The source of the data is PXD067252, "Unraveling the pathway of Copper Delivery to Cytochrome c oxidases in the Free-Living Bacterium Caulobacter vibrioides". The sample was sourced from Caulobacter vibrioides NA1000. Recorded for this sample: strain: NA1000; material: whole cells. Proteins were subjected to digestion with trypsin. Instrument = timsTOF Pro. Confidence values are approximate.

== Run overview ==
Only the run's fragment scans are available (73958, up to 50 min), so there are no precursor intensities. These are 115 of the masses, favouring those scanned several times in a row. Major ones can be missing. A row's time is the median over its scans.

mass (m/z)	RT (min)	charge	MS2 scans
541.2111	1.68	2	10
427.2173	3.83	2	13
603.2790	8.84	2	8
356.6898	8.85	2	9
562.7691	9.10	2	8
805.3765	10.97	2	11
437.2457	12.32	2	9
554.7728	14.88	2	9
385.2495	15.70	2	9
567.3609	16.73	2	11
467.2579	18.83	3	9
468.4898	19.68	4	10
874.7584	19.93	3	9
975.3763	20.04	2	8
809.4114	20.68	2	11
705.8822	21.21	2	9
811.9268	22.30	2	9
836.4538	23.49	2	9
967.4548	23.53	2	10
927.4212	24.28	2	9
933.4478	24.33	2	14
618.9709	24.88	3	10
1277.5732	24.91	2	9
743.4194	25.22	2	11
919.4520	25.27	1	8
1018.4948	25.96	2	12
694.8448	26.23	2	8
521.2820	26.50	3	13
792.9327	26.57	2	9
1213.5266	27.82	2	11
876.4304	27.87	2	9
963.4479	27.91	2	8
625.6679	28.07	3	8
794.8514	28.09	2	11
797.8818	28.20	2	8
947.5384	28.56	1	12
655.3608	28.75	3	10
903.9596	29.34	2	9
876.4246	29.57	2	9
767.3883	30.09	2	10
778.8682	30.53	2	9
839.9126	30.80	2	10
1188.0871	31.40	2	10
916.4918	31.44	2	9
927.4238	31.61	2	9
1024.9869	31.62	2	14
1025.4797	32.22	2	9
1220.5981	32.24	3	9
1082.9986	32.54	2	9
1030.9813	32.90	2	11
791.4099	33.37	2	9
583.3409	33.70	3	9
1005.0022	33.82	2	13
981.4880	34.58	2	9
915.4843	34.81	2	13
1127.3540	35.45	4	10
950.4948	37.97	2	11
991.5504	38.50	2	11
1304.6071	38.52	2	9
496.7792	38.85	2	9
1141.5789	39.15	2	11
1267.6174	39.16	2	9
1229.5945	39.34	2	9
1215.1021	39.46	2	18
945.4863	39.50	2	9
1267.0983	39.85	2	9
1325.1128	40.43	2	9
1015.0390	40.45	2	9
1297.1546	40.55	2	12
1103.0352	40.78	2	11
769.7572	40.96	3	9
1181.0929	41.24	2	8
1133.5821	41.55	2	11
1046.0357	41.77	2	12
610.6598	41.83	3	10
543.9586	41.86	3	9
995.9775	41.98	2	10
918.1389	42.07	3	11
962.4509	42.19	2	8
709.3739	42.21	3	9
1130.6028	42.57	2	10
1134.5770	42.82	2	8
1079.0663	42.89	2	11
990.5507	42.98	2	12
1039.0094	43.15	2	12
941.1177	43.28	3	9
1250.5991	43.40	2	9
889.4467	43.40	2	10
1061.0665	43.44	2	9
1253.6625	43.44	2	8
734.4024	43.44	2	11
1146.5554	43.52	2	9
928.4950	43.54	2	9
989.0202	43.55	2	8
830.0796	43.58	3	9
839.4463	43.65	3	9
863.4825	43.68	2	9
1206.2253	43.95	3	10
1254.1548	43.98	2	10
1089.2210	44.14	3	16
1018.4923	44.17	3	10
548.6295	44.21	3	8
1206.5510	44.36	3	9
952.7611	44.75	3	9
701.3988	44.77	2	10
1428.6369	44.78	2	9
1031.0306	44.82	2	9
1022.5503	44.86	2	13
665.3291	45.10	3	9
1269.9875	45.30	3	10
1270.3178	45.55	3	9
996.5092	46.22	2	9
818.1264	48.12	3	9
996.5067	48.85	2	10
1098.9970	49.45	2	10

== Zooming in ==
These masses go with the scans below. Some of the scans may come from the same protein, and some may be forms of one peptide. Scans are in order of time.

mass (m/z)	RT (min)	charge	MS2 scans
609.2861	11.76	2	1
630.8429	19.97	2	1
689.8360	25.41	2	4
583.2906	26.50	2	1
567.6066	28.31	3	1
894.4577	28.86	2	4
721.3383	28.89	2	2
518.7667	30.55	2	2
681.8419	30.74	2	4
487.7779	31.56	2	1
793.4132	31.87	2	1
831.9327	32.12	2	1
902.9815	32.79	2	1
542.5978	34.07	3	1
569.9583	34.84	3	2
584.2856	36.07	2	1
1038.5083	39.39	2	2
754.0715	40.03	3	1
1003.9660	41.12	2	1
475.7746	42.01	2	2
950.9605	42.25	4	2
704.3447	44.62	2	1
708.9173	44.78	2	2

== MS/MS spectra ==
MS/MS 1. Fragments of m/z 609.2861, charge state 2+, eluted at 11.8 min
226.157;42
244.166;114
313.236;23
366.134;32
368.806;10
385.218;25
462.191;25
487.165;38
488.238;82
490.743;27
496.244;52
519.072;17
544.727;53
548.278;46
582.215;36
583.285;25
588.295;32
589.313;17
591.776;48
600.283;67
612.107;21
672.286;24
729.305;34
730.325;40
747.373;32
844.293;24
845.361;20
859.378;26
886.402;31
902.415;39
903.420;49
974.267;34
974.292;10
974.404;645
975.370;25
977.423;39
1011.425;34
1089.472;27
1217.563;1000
Peak annotations: 1217.563 precursor, 974.404 b8, 244.166 y2, 600.283 precursor-H2O²⁺, 226.157 y2-H2O, 859.378 b7
Possible peptides: {"SGFC(cam)FLFDPK": "weak, 60%", "another sequence or form": "weak, 40%"}

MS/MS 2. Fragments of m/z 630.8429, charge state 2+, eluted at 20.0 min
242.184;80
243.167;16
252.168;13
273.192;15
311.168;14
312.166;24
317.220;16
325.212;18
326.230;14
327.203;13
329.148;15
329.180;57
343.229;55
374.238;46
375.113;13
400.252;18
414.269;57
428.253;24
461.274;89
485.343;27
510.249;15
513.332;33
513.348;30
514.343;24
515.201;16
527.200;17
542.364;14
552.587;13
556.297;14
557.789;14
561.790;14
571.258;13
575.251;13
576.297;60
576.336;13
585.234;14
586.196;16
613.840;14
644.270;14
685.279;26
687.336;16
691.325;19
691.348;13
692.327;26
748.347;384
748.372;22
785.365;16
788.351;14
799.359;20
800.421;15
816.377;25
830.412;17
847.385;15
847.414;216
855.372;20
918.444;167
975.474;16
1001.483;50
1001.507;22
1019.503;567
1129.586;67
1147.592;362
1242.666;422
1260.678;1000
Peak annotations: 1260.678 precursor, 1019.503 y11, 748.347 y8, 1147.592 y12, 847.414 y9, 918.444 y10, 461.274 y5, 242.184 b2, 1129.586 y12-H2O, 576.297 y6, 329.180 int. TAVG, 414.269 b4, 343.229 b3, 1001.483 y11-H2O, 374.238 y4, 513.332 b5, 485.343 a5, 691.325 y7, 400.252 int. KTAV, 317.220 y3, 510.249 y11²⁺, 800.421 b8, 557.789 b12²⁺, 375.113 int. GDDS
Possible peptides: {"IKTAVGDDSGLGK": "very strong, 99%"}

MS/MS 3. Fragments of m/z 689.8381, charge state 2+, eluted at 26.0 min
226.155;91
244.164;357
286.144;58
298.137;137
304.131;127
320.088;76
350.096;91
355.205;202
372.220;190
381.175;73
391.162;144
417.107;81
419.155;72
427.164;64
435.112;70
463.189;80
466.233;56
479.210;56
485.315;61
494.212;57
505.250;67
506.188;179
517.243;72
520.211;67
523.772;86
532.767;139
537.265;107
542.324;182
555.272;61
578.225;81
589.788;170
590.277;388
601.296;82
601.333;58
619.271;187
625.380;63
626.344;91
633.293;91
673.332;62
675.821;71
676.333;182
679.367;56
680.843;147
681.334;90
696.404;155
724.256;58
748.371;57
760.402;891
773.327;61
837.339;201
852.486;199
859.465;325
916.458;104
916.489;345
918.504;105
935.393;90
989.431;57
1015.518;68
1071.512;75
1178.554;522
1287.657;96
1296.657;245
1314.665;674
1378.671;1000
Peak annotations: 1378.671 precursor, 760.402 y7, 1178.554 y11, 244.164 y2, 916.489 y9, 859.465 y8, 355.205 y3-NH3, 837.339 b8, 852.486 y9-CH4SO, 372.220 y3, 619.271 b6, 542.324 y5, 589.788 y11²⁺, 696.404 y7-CH4SO, 680.843 precursor-H2O²⁺, 298.137 b3-H2O, 304.131 int. M(ox)GV, 226.155 y2-H2O, 633.293 y12²⁺, 681.334 precursor-NH3²⁺, 601.296 y12-CH4SO²⁺, 463.189 b4, 320.088 int. DM(ox)G, 1071.512 b11-CH4SO, 419.155 int. DM(ox)GV, 520.211 b5, 485.315 y4, 555.272 b6-CH4SO, 989.431 b10-H2O
Possible peptides: {"LSDM(ox)GVAM(ox)GLQPK": "very strong, 99%"}

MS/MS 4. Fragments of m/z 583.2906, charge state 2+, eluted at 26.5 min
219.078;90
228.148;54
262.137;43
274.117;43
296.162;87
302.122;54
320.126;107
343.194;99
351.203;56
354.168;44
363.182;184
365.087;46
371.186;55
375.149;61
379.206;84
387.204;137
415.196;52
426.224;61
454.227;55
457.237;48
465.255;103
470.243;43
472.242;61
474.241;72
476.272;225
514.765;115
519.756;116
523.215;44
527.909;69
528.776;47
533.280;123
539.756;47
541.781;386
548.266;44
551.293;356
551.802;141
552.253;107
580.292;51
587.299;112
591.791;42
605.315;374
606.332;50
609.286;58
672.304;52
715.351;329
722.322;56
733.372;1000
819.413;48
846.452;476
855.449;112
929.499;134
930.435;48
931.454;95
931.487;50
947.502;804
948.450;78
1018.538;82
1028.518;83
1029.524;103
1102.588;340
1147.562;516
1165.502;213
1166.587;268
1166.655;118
Peak annotations: 733.372 y6, 947.502 y8, 846.452 y7, 605.315 y5, 551.293 precursor-CH4SO²⁺, 715.351 y6-H2O, 476.272 y4, 363.182 y3, 929.499 y8-H2O, 587.299 y5-H2O, 320.126 b3, 465.255 y8-H2O²⁺, 343.194 int. TIQ, 219.078 b2, 1018.538 y9, 302.122 b3-H2O, 415.196 b4-H2O, 672.304 b6-H2O, 262.137 y2
Possible peptides: {"M(ox)ATIQELTDK": "very strong, 99%"}

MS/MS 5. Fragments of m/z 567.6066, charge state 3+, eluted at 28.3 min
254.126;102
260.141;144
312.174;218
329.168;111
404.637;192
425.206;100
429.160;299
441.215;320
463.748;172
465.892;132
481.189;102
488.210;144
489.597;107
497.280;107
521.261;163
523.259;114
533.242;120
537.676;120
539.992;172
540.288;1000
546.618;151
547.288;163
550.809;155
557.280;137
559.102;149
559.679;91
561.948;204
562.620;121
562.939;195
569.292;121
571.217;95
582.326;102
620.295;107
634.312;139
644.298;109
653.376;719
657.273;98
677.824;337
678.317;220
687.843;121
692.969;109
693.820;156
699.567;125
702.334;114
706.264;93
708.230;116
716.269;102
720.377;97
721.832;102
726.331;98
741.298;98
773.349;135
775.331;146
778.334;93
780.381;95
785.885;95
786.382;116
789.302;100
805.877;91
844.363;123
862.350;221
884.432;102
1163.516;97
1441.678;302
Peak annotations: 540.288 y4, 653.376 y5, 677.824 y11²⁺, 441.215 y3, 1441.678 y12, 429.160 int. PDTD, 862.350 b8, 312.174 y2, 463.748 y7²⁺, 521.261 y8²⁺, 775.331 b7, 260.141 b2, 844.363 b8-H2O, 523.259 y4-NH3, 329.168 b3-H2O, 620.295 y10-H2O²⁺
Possible peptides: {"MKSPDTDSWLVEHR": "very strong, 99%"}

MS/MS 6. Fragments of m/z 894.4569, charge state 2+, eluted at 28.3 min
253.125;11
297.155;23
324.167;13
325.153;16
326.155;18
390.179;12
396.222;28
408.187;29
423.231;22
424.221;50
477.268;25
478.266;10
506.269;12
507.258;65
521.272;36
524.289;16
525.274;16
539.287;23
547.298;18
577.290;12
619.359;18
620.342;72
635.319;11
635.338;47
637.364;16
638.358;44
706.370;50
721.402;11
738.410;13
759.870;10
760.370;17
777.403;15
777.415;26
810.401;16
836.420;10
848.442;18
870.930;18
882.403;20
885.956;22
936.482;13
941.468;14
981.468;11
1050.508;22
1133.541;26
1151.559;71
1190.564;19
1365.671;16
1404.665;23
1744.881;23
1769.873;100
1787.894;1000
Peak annotations: none
Possible peptides: unassigned

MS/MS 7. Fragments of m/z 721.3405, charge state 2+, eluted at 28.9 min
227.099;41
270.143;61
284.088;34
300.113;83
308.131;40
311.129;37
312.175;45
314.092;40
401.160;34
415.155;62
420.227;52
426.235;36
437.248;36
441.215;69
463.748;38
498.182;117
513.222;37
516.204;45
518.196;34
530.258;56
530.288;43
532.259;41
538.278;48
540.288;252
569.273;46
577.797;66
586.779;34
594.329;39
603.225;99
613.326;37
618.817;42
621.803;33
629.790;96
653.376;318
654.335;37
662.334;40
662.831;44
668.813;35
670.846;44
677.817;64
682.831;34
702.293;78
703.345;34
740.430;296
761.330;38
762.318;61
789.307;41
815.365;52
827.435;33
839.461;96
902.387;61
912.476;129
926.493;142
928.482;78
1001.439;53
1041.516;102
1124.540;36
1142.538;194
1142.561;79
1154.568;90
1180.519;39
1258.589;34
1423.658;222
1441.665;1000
Relative to scan 5, this peptide measures about 259.13 Da lighter. Shared peaks include scan 5's y2, y3, y4, y5, y7²⁺ and y11²⁺. Moved by the same mass: scan 5's b7 to 516.204 (b5 here), b8 to 603.225 (b6 here).
Peak annotations: 1441.665 precursor, 653.376 y5, 540.288 y4, 926.493 y7, 498.182 b5-H2O, 1041.516 y8, 603.225 b6, 839.461 y6, 300.113 b3, 1142.561 y9, 441.215 y3, 677.817 y11²⁺, 902.387 b8, 1001.439 b9, 420.227 y6²⁺, 516.204 b5, 312.175 y2, 789.307 b7, 463.748 y7²⁺, 1124.540 y9-H2O, 668.813 y11-H2O²⁺, 401.160 b4
Possible peptides: {"SPDTDSWLVEHR": "very strong, 99%"}

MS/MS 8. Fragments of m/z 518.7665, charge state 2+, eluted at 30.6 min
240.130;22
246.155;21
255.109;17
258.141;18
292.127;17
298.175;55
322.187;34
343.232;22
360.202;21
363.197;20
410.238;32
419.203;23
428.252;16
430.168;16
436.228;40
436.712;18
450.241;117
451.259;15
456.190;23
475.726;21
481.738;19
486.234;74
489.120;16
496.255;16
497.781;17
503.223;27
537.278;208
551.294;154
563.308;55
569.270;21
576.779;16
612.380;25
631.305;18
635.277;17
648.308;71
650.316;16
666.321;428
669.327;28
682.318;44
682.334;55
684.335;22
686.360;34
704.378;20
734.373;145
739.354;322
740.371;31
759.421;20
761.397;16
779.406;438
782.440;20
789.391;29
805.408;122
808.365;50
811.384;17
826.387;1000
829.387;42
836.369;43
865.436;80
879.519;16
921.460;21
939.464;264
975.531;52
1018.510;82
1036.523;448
Peak annotations: 826.387 y8, 1036.523 precursor, 739.354 y7, 939.464 y9, 551.294 y5, 450.241 y4, 486.234 b5, 682.334 y6, 298.175 b3, 808.365 y8-H2O, 246.155 y2, 569.270 b6-H2O, 921.460 y9-H2O
Possible peptides: {"PLSGMTGFAR": "very strong, 99%"}
Further peaks fit a co-eluting peptide: SGIIETNFR, 2+, precursor 518.77. Ions: 322.187 y2, 436.228 y3, 537.278 y4, 666.321 y5, 779.406 y6

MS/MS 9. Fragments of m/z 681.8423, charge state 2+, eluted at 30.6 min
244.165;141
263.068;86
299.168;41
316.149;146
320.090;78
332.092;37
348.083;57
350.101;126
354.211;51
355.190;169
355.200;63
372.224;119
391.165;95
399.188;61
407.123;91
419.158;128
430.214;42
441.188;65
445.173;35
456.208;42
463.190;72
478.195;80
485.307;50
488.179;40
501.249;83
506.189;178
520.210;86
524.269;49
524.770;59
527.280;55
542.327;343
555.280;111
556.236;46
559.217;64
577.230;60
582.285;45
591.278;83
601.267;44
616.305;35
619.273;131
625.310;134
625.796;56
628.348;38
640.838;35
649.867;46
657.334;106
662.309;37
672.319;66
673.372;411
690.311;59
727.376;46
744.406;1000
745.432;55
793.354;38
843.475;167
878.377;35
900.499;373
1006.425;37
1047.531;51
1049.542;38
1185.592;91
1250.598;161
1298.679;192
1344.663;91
Relative to scan 3, the neutral mass is about 15.99 Da lighter. Shared peaks include that scan's b4, b5, b6, y2, y3, y4 and y5. Shifted by that mass: that scan's y7 to 744.406, y8 to 843.475, y9 to 900.499.
Peak annotations: 744.406 y7, 673.372 y6, 900.499 y9, 542.327 y5, 843.475 y8, 316.149 b3, 244.165 y2, 619.273 b6, 419.158 int. DM(ox)GV, 350.101 int. SDM(ox), 372.224 y3, 555.280 b6-CH4SO, 1185.592 y12-CH4SO, 407.123 int. SDM(ox)G, 520.210 b5, 263.068 int. DM(ox), 591.278 a6, 320.090 int. DM(ox)G, 463.190 b4, 355.200 y3-NH3, 399.188 b4-CH4SO, 524.770 y10²⁺ 13C, 690.311 b7, 354.211 y3-H2O, 1047.531 y10, 485.307 y4, 524.269 y10²⁺, 727.376 y7-NH3, 601.267 b6-H2O, 456.208 b5-CH4SO, 430.214 int. MGLQ, 332.092 int. SDM(ox)-H2O, 878.377 b9, 445.173 b4-H2O
Possible peptides: {"LSDM(ox)GVAMGLQPK": "very strong, 99%"}

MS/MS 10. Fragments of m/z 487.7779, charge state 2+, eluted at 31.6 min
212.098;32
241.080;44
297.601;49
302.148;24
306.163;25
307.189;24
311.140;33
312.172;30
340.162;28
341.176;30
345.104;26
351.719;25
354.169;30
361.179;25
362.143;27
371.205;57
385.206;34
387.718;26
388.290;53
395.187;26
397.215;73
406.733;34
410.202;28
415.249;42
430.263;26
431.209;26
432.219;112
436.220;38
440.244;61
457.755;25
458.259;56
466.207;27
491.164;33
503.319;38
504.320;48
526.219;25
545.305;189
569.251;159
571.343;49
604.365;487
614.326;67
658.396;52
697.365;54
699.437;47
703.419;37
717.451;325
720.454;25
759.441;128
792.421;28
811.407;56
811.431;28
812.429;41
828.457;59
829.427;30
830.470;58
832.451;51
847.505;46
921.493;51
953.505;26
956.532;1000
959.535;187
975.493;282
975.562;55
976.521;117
Peak annotations: 604.365 y5, 717.451 y6, 569.251 b5-H2O, 828.457 b7, 458.259 int. LTDK, 388.290 y3, 699.437 y6-H2O, 241.080 b2-NH3, 503.319 y4, 354.169 b3-NH3, 811.431 b7-NH3
Possible peptides: {"QELTDKIK": "very strong, 99%"}

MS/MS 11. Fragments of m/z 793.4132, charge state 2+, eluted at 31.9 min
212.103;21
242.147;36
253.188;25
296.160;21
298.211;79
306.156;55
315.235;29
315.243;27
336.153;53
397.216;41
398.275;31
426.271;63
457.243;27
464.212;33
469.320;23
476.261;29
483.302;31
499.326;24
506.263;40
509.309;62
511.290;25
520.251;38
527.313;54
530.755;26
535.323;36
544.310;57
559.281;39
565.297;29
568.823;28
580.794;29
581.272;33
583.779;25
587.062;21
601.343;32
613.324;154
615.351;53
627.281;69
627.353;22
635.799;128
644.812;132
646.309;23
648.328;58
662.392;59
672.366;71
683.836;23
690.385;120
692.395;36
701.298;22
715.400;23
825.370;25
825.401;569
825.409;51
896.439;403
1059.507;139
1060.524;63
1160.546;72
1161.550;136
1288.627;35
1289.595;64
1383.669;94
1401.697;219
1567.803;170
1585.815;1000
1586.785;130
Peak annotations: 1585.815 precursor, 825.401 y7, 896.439 y8, 1401.697 y12, 613.324 y5, 1059.507 y9, 644.812 y11²⁺, 635.799 y11-H2O²⁺, 690.385 b6, 1383.669 y12-H2O, 298.211 b3, 1160.546 y10, 672.366 b6-H2O, 426.271 b4, 509.309 b5-H2O, 306.156 y2, 527.313 b5, 336.153 int. TYA, 506.263 int. LQTY, 520.251 int. PDHAV, 1288.627 y11, 464.212 int. QTYA, 398.275 a4, 476.261 y4, 499.326 a5
Possible peptides: {"ALLQTYAPDHAVMR": "very strong, 99%"}

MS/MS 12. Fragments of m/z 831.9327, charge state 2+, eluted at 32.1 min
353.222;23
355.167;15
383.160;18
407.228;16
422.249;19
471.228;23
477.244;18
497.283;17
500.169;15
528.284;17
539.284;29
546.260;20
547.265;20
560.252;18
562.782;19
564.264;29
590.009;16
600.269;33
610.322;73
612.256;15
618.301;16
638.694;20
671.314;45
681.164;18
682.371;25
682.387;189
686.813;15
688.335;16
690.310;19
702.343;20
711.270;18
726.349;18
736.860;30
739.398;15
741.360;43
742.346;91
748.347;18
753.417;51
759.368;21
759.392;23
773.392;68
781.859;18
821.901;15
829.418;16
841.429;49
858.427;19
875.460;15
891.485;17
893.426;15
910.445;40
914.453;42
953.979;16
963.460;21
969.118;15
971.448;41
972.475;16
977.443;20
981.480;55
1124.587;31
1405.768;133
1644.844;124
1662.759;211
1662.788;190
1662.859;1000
Peak annotations: 1662.859 precursor, 682.387 y6, 1405.768 y13, 610.322 b7, 773.392 b8, 981.480 b10, 753.417 y7, 910.445 b9, 1124.587 y10, 539.284 b6, 353.222 int. APLA, 963.460 b10-H2O, 355.167 b4
Possible peptides: {"EGAPLAAYHAPPLEAR": "strong, 90%"}

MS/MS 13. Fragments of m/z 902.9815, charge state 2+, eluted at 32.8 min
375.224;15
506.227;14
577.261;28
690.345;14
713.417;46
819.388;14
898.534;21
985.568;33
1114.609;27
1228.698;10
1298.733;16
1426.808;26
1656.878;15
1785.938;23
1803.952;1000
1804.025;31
Peak annotations: none
Possible peptides: unknown

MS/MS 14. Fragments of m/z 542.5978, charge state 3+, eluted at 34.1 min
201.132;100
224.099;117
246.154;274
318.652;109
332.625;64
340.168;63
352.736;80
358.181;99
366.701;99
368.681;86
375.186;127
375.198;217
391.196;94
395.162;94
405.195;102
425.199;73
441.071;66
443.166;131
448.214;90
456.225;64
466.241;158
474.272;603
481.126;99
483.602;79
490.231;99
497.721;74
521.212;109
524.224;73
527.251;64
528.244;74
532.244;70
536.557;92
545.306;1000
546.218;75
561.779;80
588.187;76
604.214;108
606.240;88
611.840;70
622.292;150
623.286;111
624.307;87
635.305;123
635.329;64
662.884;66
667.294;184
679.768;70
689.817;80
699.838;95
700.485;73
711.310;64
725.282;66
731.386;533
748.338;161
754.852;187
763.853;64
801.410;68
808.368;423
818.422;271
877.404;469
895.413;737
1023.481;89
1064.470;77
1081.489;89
Peak annotations: 545.306 y5, 895.413 b9, 474.272 y4, 731.386 y6, 877.404 b9-H2O, 808.368 b8, 246.154 y2, 818.422 y7, 375.198 y3, 754.852 y14-H2O²⁺, 622.292 b7, 635.305 y11²⁺, 448.214 b9²⁺, 1081.489 b10, 532.244 b10-H2O²⁺, 763.853 y14²⁺
Possible peptides: {"VEGAHGAWSWAVEAR": "very strong, 99%"}

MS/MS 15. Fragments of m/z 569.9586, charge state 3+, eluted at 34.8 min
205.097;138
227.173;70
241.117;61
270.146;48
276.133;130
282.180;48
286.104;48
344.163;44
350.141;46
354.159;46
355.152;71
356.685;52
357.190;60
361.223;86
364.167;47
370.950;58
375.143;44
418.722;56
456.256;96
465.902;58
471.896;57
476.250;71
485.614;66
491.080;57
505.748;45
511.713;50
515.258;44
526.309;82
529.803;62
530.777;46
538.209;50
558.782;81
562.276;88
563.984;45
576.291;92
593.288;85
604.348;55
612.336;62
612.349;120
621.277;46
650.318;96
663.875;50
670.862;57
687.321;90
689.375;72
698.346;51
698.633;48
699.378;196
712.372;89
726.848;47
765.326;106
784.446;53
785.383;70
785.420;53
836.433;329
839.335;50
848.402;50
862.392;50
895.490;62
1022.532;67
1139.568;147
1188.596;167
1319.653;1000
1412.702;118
Peak annotations: 1319.653 y12, 836.433 y8, 699.378 y7, 205.097 b2, 276.133 b3, 612.349 y6, 456.256 y4, 576.291 y10²⁺, 1022.532 y9, 418.722 y8²⁺, 282.180 int. ALP, 621.277 int. PAEWH
Possible peptides: {"FGALPAEWHSGVSPPR": "very strong, 99%"}

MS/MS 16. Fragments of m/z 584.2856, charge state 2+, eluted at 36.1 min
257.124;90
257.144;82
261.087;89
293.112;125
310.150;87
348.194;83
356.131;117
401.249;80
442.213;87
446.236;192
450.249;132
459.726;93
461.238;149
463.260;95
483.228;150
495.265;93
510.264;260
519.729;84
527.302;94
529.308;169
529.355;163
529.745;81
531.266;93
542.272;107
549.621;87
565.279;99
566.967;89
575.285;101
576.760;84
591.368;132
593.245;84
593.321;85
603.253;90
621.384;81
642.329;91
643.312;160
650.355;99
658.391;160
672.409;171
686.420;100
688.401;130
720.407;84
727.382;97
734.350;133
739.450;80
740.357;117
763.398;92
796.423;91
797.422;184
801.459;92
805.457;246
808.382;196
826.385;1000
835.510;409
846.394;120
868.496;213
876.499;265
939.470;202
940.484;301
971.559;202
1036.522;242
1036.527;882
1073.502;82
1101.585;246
Against scan 8, this peptide measures about 131.04 Da heavier. Recurring here: scan 8's y4, y8 and y9.
Peak annotations: 826.385 y8, 1036.522 y10, 939.470 y9, 808.382 y8-H2O, 461.238 y9-H2O²⁺, 450.249 y4, 575.285 precursor-H2O²⁺
Possible peptides: {"MPLSGMTGFAR": "strong, 90%"}

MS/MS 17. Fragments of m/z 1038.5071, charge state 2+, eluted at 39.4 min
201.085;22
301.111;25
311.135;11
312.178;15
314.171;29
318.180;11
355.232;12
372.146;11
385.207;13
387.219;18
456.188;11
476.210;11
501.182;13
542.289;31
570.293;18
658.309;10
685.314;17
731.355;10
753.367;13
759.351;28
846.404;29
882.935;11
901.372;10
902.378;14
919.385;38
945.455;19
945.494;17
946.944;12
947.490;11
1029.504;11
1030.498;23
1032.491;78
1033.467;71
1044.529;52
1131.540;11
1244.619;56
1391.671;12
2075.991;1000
Peak annotations: 2075.991 precursor, 1244.619 y10, 1044.529 b11, 919.385 y7, 542.289 a7, 314.171 b3, 846.404 y15²⁺, 759.351 y6, 945.455 b10, 570.293 b7, 685.314 b8, 312.178 y2, 385.207 b4, 1029.504 precursor-H2O²⁺, 1131.540 y9, 658.309 y5, 901.372 y7-H2O
Possible peptides: {"ALEAGGADFLVLC(cam)TNTMHR": "very strong, 99%"}

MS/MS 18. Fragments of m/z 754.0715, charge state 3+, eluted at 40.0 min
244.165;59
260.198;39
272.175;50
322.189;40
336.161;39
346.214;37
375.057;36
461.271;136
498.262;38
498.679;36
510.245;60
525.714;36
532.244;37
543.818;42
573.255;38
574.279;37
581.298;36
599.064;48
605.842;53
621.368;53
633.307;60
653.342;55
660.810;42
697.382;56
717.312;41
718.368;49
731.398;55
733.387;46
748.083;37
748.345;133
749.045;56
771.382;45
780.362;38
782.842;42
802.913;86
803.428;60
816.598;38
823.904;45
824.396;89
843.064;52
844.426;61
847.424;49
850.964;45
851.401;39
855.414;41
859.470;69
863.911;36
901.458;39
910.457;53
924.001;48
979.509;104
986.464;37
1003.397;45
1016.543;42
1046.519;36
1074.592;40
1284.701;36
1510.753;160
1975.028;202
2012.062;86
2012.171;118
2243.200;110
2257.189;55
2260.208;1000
Against scan 2, the neutral mass is about 999.52 Da heavier. Shared peaks include scan 2's y5, y8, y9 and y11²⁺.
Peak annotations: 2260.208 precursor, 1975.028 y19, 461.271 y5, 748.345 y8, 979.509 y19-NH3²⁺, 802.913 y16²⁺, 859.470 y17²⁺, 510.245 y11²⁺, 621.368 b11²⁺, 847.424 y9, 924.001 y18²⁺, 850.964 y17-NH3²⁺, 855.414 b8-NH3, 748.083 precursor-H2O³⁺
Possible peptides: {"ATIQELTDKIKTAVGDDSGLGK": "strong, 90%"}

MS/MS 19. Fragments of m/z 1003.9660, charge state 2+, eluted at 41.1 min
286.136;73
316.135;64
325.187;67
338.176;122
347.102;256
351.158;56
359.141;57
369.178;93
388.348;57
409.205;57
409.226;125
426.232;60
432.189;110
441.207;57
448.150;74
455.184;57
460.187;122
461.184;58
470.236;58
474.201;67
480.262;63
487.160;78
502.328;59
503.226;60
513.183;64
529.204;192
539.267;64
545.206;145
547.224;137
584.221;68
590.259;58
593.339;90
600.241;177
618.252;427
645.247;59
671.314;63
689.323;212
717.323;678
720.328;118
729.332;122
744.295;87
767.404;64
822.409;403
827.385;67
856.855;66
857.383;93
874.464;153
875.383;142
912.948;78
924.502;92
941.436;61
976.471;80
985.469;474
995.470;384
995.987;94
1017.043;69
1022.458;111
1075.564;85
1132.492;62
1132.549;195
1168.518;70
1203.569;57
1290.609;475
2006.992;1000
Peak annotations: 717.323 b7, 1290.609 y12, 985.469 y9, 618.252 b6, 822.409 y8, 995.470 precursor-NH3²⁺, 347.102 b3, 689.323 a7, 1132.549 y10, 529.204 b5-H2O, 600.241 b6-H2O, 875.383 b9, 547.224 b5, 409.226 y3, 338.176 y2, 460.187 b4, 1022.458 b10, 432.189 a4, 857.383 b9-H2O, 593.339 y5, 480.262 y4, 590.259 a6, 1203.569 y11
Possible peptides: {"C(cam)EGLSAVSAFYGGDIAAYR": "very strong, 99%"}

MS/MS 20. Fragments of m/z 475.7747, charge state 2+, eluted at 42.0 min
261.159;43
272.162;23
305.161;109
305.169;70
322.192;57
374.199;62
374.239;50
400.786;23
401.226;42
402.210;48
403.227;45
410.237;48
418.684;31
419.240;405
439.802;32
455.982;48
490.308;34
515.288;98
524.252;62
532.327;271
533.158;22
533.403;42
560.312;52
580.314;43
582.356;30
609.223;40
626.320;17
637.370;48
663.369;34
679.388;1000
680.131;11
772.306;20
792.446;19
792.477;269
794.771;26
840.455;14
Peak annotations: 679.388 y5, 419.240 y3, 532.327 y4, 792.477 y6, 305.161 y2-NH3, 322.192 y2, 402.210 y3-NH3, 261.159 int. LF, 272.162 b3
Possible peptides: {"SALFLPFR": "very strong, 99%"}

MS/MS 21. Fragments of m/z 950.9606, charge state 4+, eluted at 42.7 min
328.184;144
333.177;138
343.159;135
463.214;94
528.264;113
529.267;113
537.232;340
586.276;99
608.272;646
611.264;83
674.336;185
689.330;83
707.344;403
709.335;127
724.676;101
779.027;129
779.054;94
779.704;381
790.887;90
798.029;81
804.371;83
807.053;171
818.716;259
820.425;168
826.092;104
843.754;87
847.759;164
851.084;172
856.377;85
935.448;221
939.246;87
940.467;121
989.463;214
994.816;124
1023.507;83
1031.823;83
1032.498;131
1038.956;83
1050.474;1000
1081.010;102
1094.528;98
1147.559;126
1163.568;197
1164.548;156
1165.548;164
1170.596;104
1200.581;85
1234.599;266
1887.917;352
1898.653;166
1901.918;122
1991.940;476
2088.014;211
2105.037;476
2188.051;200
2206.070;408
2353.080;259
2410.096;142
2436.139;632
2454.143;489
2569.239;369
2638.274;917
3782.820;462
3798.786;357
Peak annotations: 1050.474 y10, 2638.274 b26, 608.272 y6, 2436.139 b24-H2O, 2454.143 b24, 1991.940 b20, 2105.037 b21, 2206.070 b22, 707.344 y7, 537.232 y5, 1234.599 y12, 818.716 b24³⁺, 2353.080 b23, 935.448 b10, 989.463 y19-H2O²⁺, 2088.014 b21-NH3, 2188.051 b22-H2O, 1163.568 y11, 674.336 y13²⁺, 820.425 y8, 328.184 int. DLV, 333.177 y3, 343.159 b4, 1032.498 y30³⁺, 1170.596 y12-CH4SO, 1094.528 b22-H2O²⁺, 689.330 y7-H2O
Possible peptides: {"DAGVIHIDGGSVTNEDKPADLTM(ox)TLALDDLVAM(ox)GEGK": "strong, 90%"}

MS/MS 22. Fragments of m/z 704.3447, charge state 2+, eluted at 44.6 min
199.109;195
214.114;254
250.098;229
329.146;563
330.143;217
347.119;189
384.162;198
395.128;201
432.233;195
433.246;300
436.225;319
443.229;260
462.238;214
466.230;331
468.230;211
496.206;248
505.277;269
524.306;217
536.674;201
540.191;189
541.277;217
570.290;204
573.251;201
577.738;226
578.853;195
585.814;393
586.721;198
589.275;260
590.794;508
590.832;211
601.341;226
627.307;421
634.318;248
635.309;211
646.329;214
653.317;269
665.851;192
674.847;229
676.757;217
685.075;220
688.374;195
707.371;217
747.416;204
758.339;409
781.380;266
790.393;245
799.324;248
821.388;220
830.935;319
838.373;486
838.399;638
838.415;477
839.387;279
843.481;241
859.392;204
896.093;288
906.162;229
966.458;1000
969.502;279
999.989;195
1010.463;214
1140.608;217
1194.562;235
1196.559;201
Peak annotations: 966.458 y8, 838.399 y7, 329.146 b3, 627.307 b6, 781.380 y6, 589.275 y10-NH3²⁺, 634.318 y5, 1194.562 y10, 821.388 y7-NH3, 570.290 b5, 432.233 y3
Possible peptides: {"NVDLQGFMAAWR": "very strong, 99%"}

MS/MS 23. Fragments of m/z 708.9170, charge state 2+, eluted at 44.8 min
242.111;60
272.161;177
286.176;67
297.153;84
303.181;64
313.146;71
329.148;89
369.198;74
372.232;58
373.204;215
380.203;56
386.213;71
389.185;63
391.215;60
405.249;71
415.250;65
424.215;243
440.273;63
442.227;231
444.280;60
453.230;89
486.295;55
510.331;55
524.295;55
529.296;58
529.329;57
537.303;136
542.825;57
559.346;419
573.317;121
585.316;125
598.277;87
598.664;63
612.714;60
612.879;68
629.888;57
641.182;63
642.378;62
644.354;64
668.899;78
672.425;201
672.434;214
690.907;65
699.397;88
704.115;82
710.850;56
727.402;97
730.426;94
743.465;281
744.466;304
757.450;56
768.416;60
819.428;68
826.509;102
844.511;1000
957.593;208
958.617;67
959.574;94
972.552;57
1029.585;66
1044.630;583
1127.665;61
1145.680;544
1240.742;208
Peak annotations: 844.511 y8, 1044.630 y10, 1145.680 y11, 559.346 y5, 743.465 y7, 442.227 b5-H2O, 373.204 b4, 957.593 y9, 1240.742 y12-H2O, 672.425 y6, 272.161 b3, 573.317 b6, 826.509 y8-H2O, 727.402 b8-H2O, 286.176 int. ALT, 1127.665 y11-H2O, 372.232 y7²⁺, 629.888 y12²⁺
Possible peptides: {"SALTSLTAIGLELK": "very strong, 99%"}

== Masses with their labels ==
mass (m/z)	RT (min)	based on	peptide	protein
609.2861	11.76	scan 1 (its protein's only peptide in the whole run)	SGFC(cam)FLFDPK (uncertain)	Uncharacterized protein (A0A258D0B7), if the peptide is right (rests on one peptide)
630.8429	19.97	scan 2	IKTAVGDDSGLGK	Nonspecific lipid-transfer protein (A0A0H3CBU0)
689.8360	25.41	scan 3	LSDM(ox)GVAM(ox)GLQPK	Nonspecific lipid-transfer protein (A0A0H3CBU0)
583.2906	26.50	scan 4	M(ox)ATIQELTDK	Nonspecific lipid-transfer protein (A0A0H3CBU0)
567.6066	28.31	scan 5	MKSPDTDSWLVEHR	priA
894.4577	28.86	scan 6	unassigned	-
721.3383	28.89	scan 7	SPDTDSWLVEHR	priA
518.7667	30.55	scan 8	PLSGMTGFAR	YicC-family protein (A0A0H3C858)
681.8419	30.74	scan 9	LSDM(ox)GVAMGLQPK	Nonspecific lipid-transfer protein (A0A0H3CBU0)
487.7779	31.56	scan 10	QELTDKIK	Nonspecific lipid-transfer protein (A0A0H3CBU0)
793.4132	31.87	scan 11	ALLQTYAPDHAVMR	priA
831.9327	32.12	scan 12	EGAPLAAYHAPPLEAR	Carboxymethylenebutenolidase (A0A0H3C5K6)
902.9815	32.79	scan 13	unassigned	-
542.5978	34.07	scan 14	VEGAHGAWSWAVEAR	YicC-family protein (A0A0H3C858)
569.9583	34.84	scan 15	FGALPAEWHSGVSPPR	priA
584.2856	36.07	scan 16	MPLSGMTGFAR	YicC-family protein (A0A0H3C858)
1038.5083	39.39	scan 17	ALEAGGADFLVLC(cam)TNTMHR	Aspartate racemase (A0A0H3CBG5)
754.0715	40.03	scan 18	ATIQELTDKIKTAVGDDSGLGK	Nonspecific lipid-transfer protein (A0A0H3CBU0)
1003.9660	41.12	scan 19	C(cam)EGLSAVSAFYGGDIAAYR	Carboxymethylenebutenolidase (A0A0H3C5K6)
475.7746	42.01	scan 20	SALFLPFR	priA
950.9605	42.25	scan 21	DAGVIHIDGGSVTNEDKPADLTM(ox)TLALDDLVAM(ox)GEGK	Nonspecific lipid-transfer protein (A0A0H3CBU0)
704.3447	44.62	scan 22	NVDLQGFMAAWR	priA
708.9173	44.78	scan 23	SALTSLTAIGLELK	YicC-family protein (A0A0H3C858)

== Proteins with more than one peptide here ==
- Scans 2, 3, 4, 9, 10, 18 and 21: 6 peptides of Nonspecific lipid-transfer protein (CCNA_02337, A0A0H3CBU0). These scans cover residues 1-23, 31-67 and 81-93 of its 102 residues.
- Scans 5, 7, 11, 15, 20 and 22: 6 peptides of Replication restart protein PriA (priA, A0A0H3C3D4). These scans cover residues 259-274, 295-302, 435-448, 587-600 and 687-698 of its 719 residues.
- Scans 8, 14, 16 and 23: 4 peptides of YicC-family protein (CCNA_01752, A0A0H3C858). These scans cover residues 1-26 and 266-279 of its 293 residues.
- Scans 12 and 19: 2 peptides of Carboxymethylenebutenolidase (CCNA_00510, A0A0H3C5K6). These scans cover residues 11-26 and 130-148 of its 225 residues.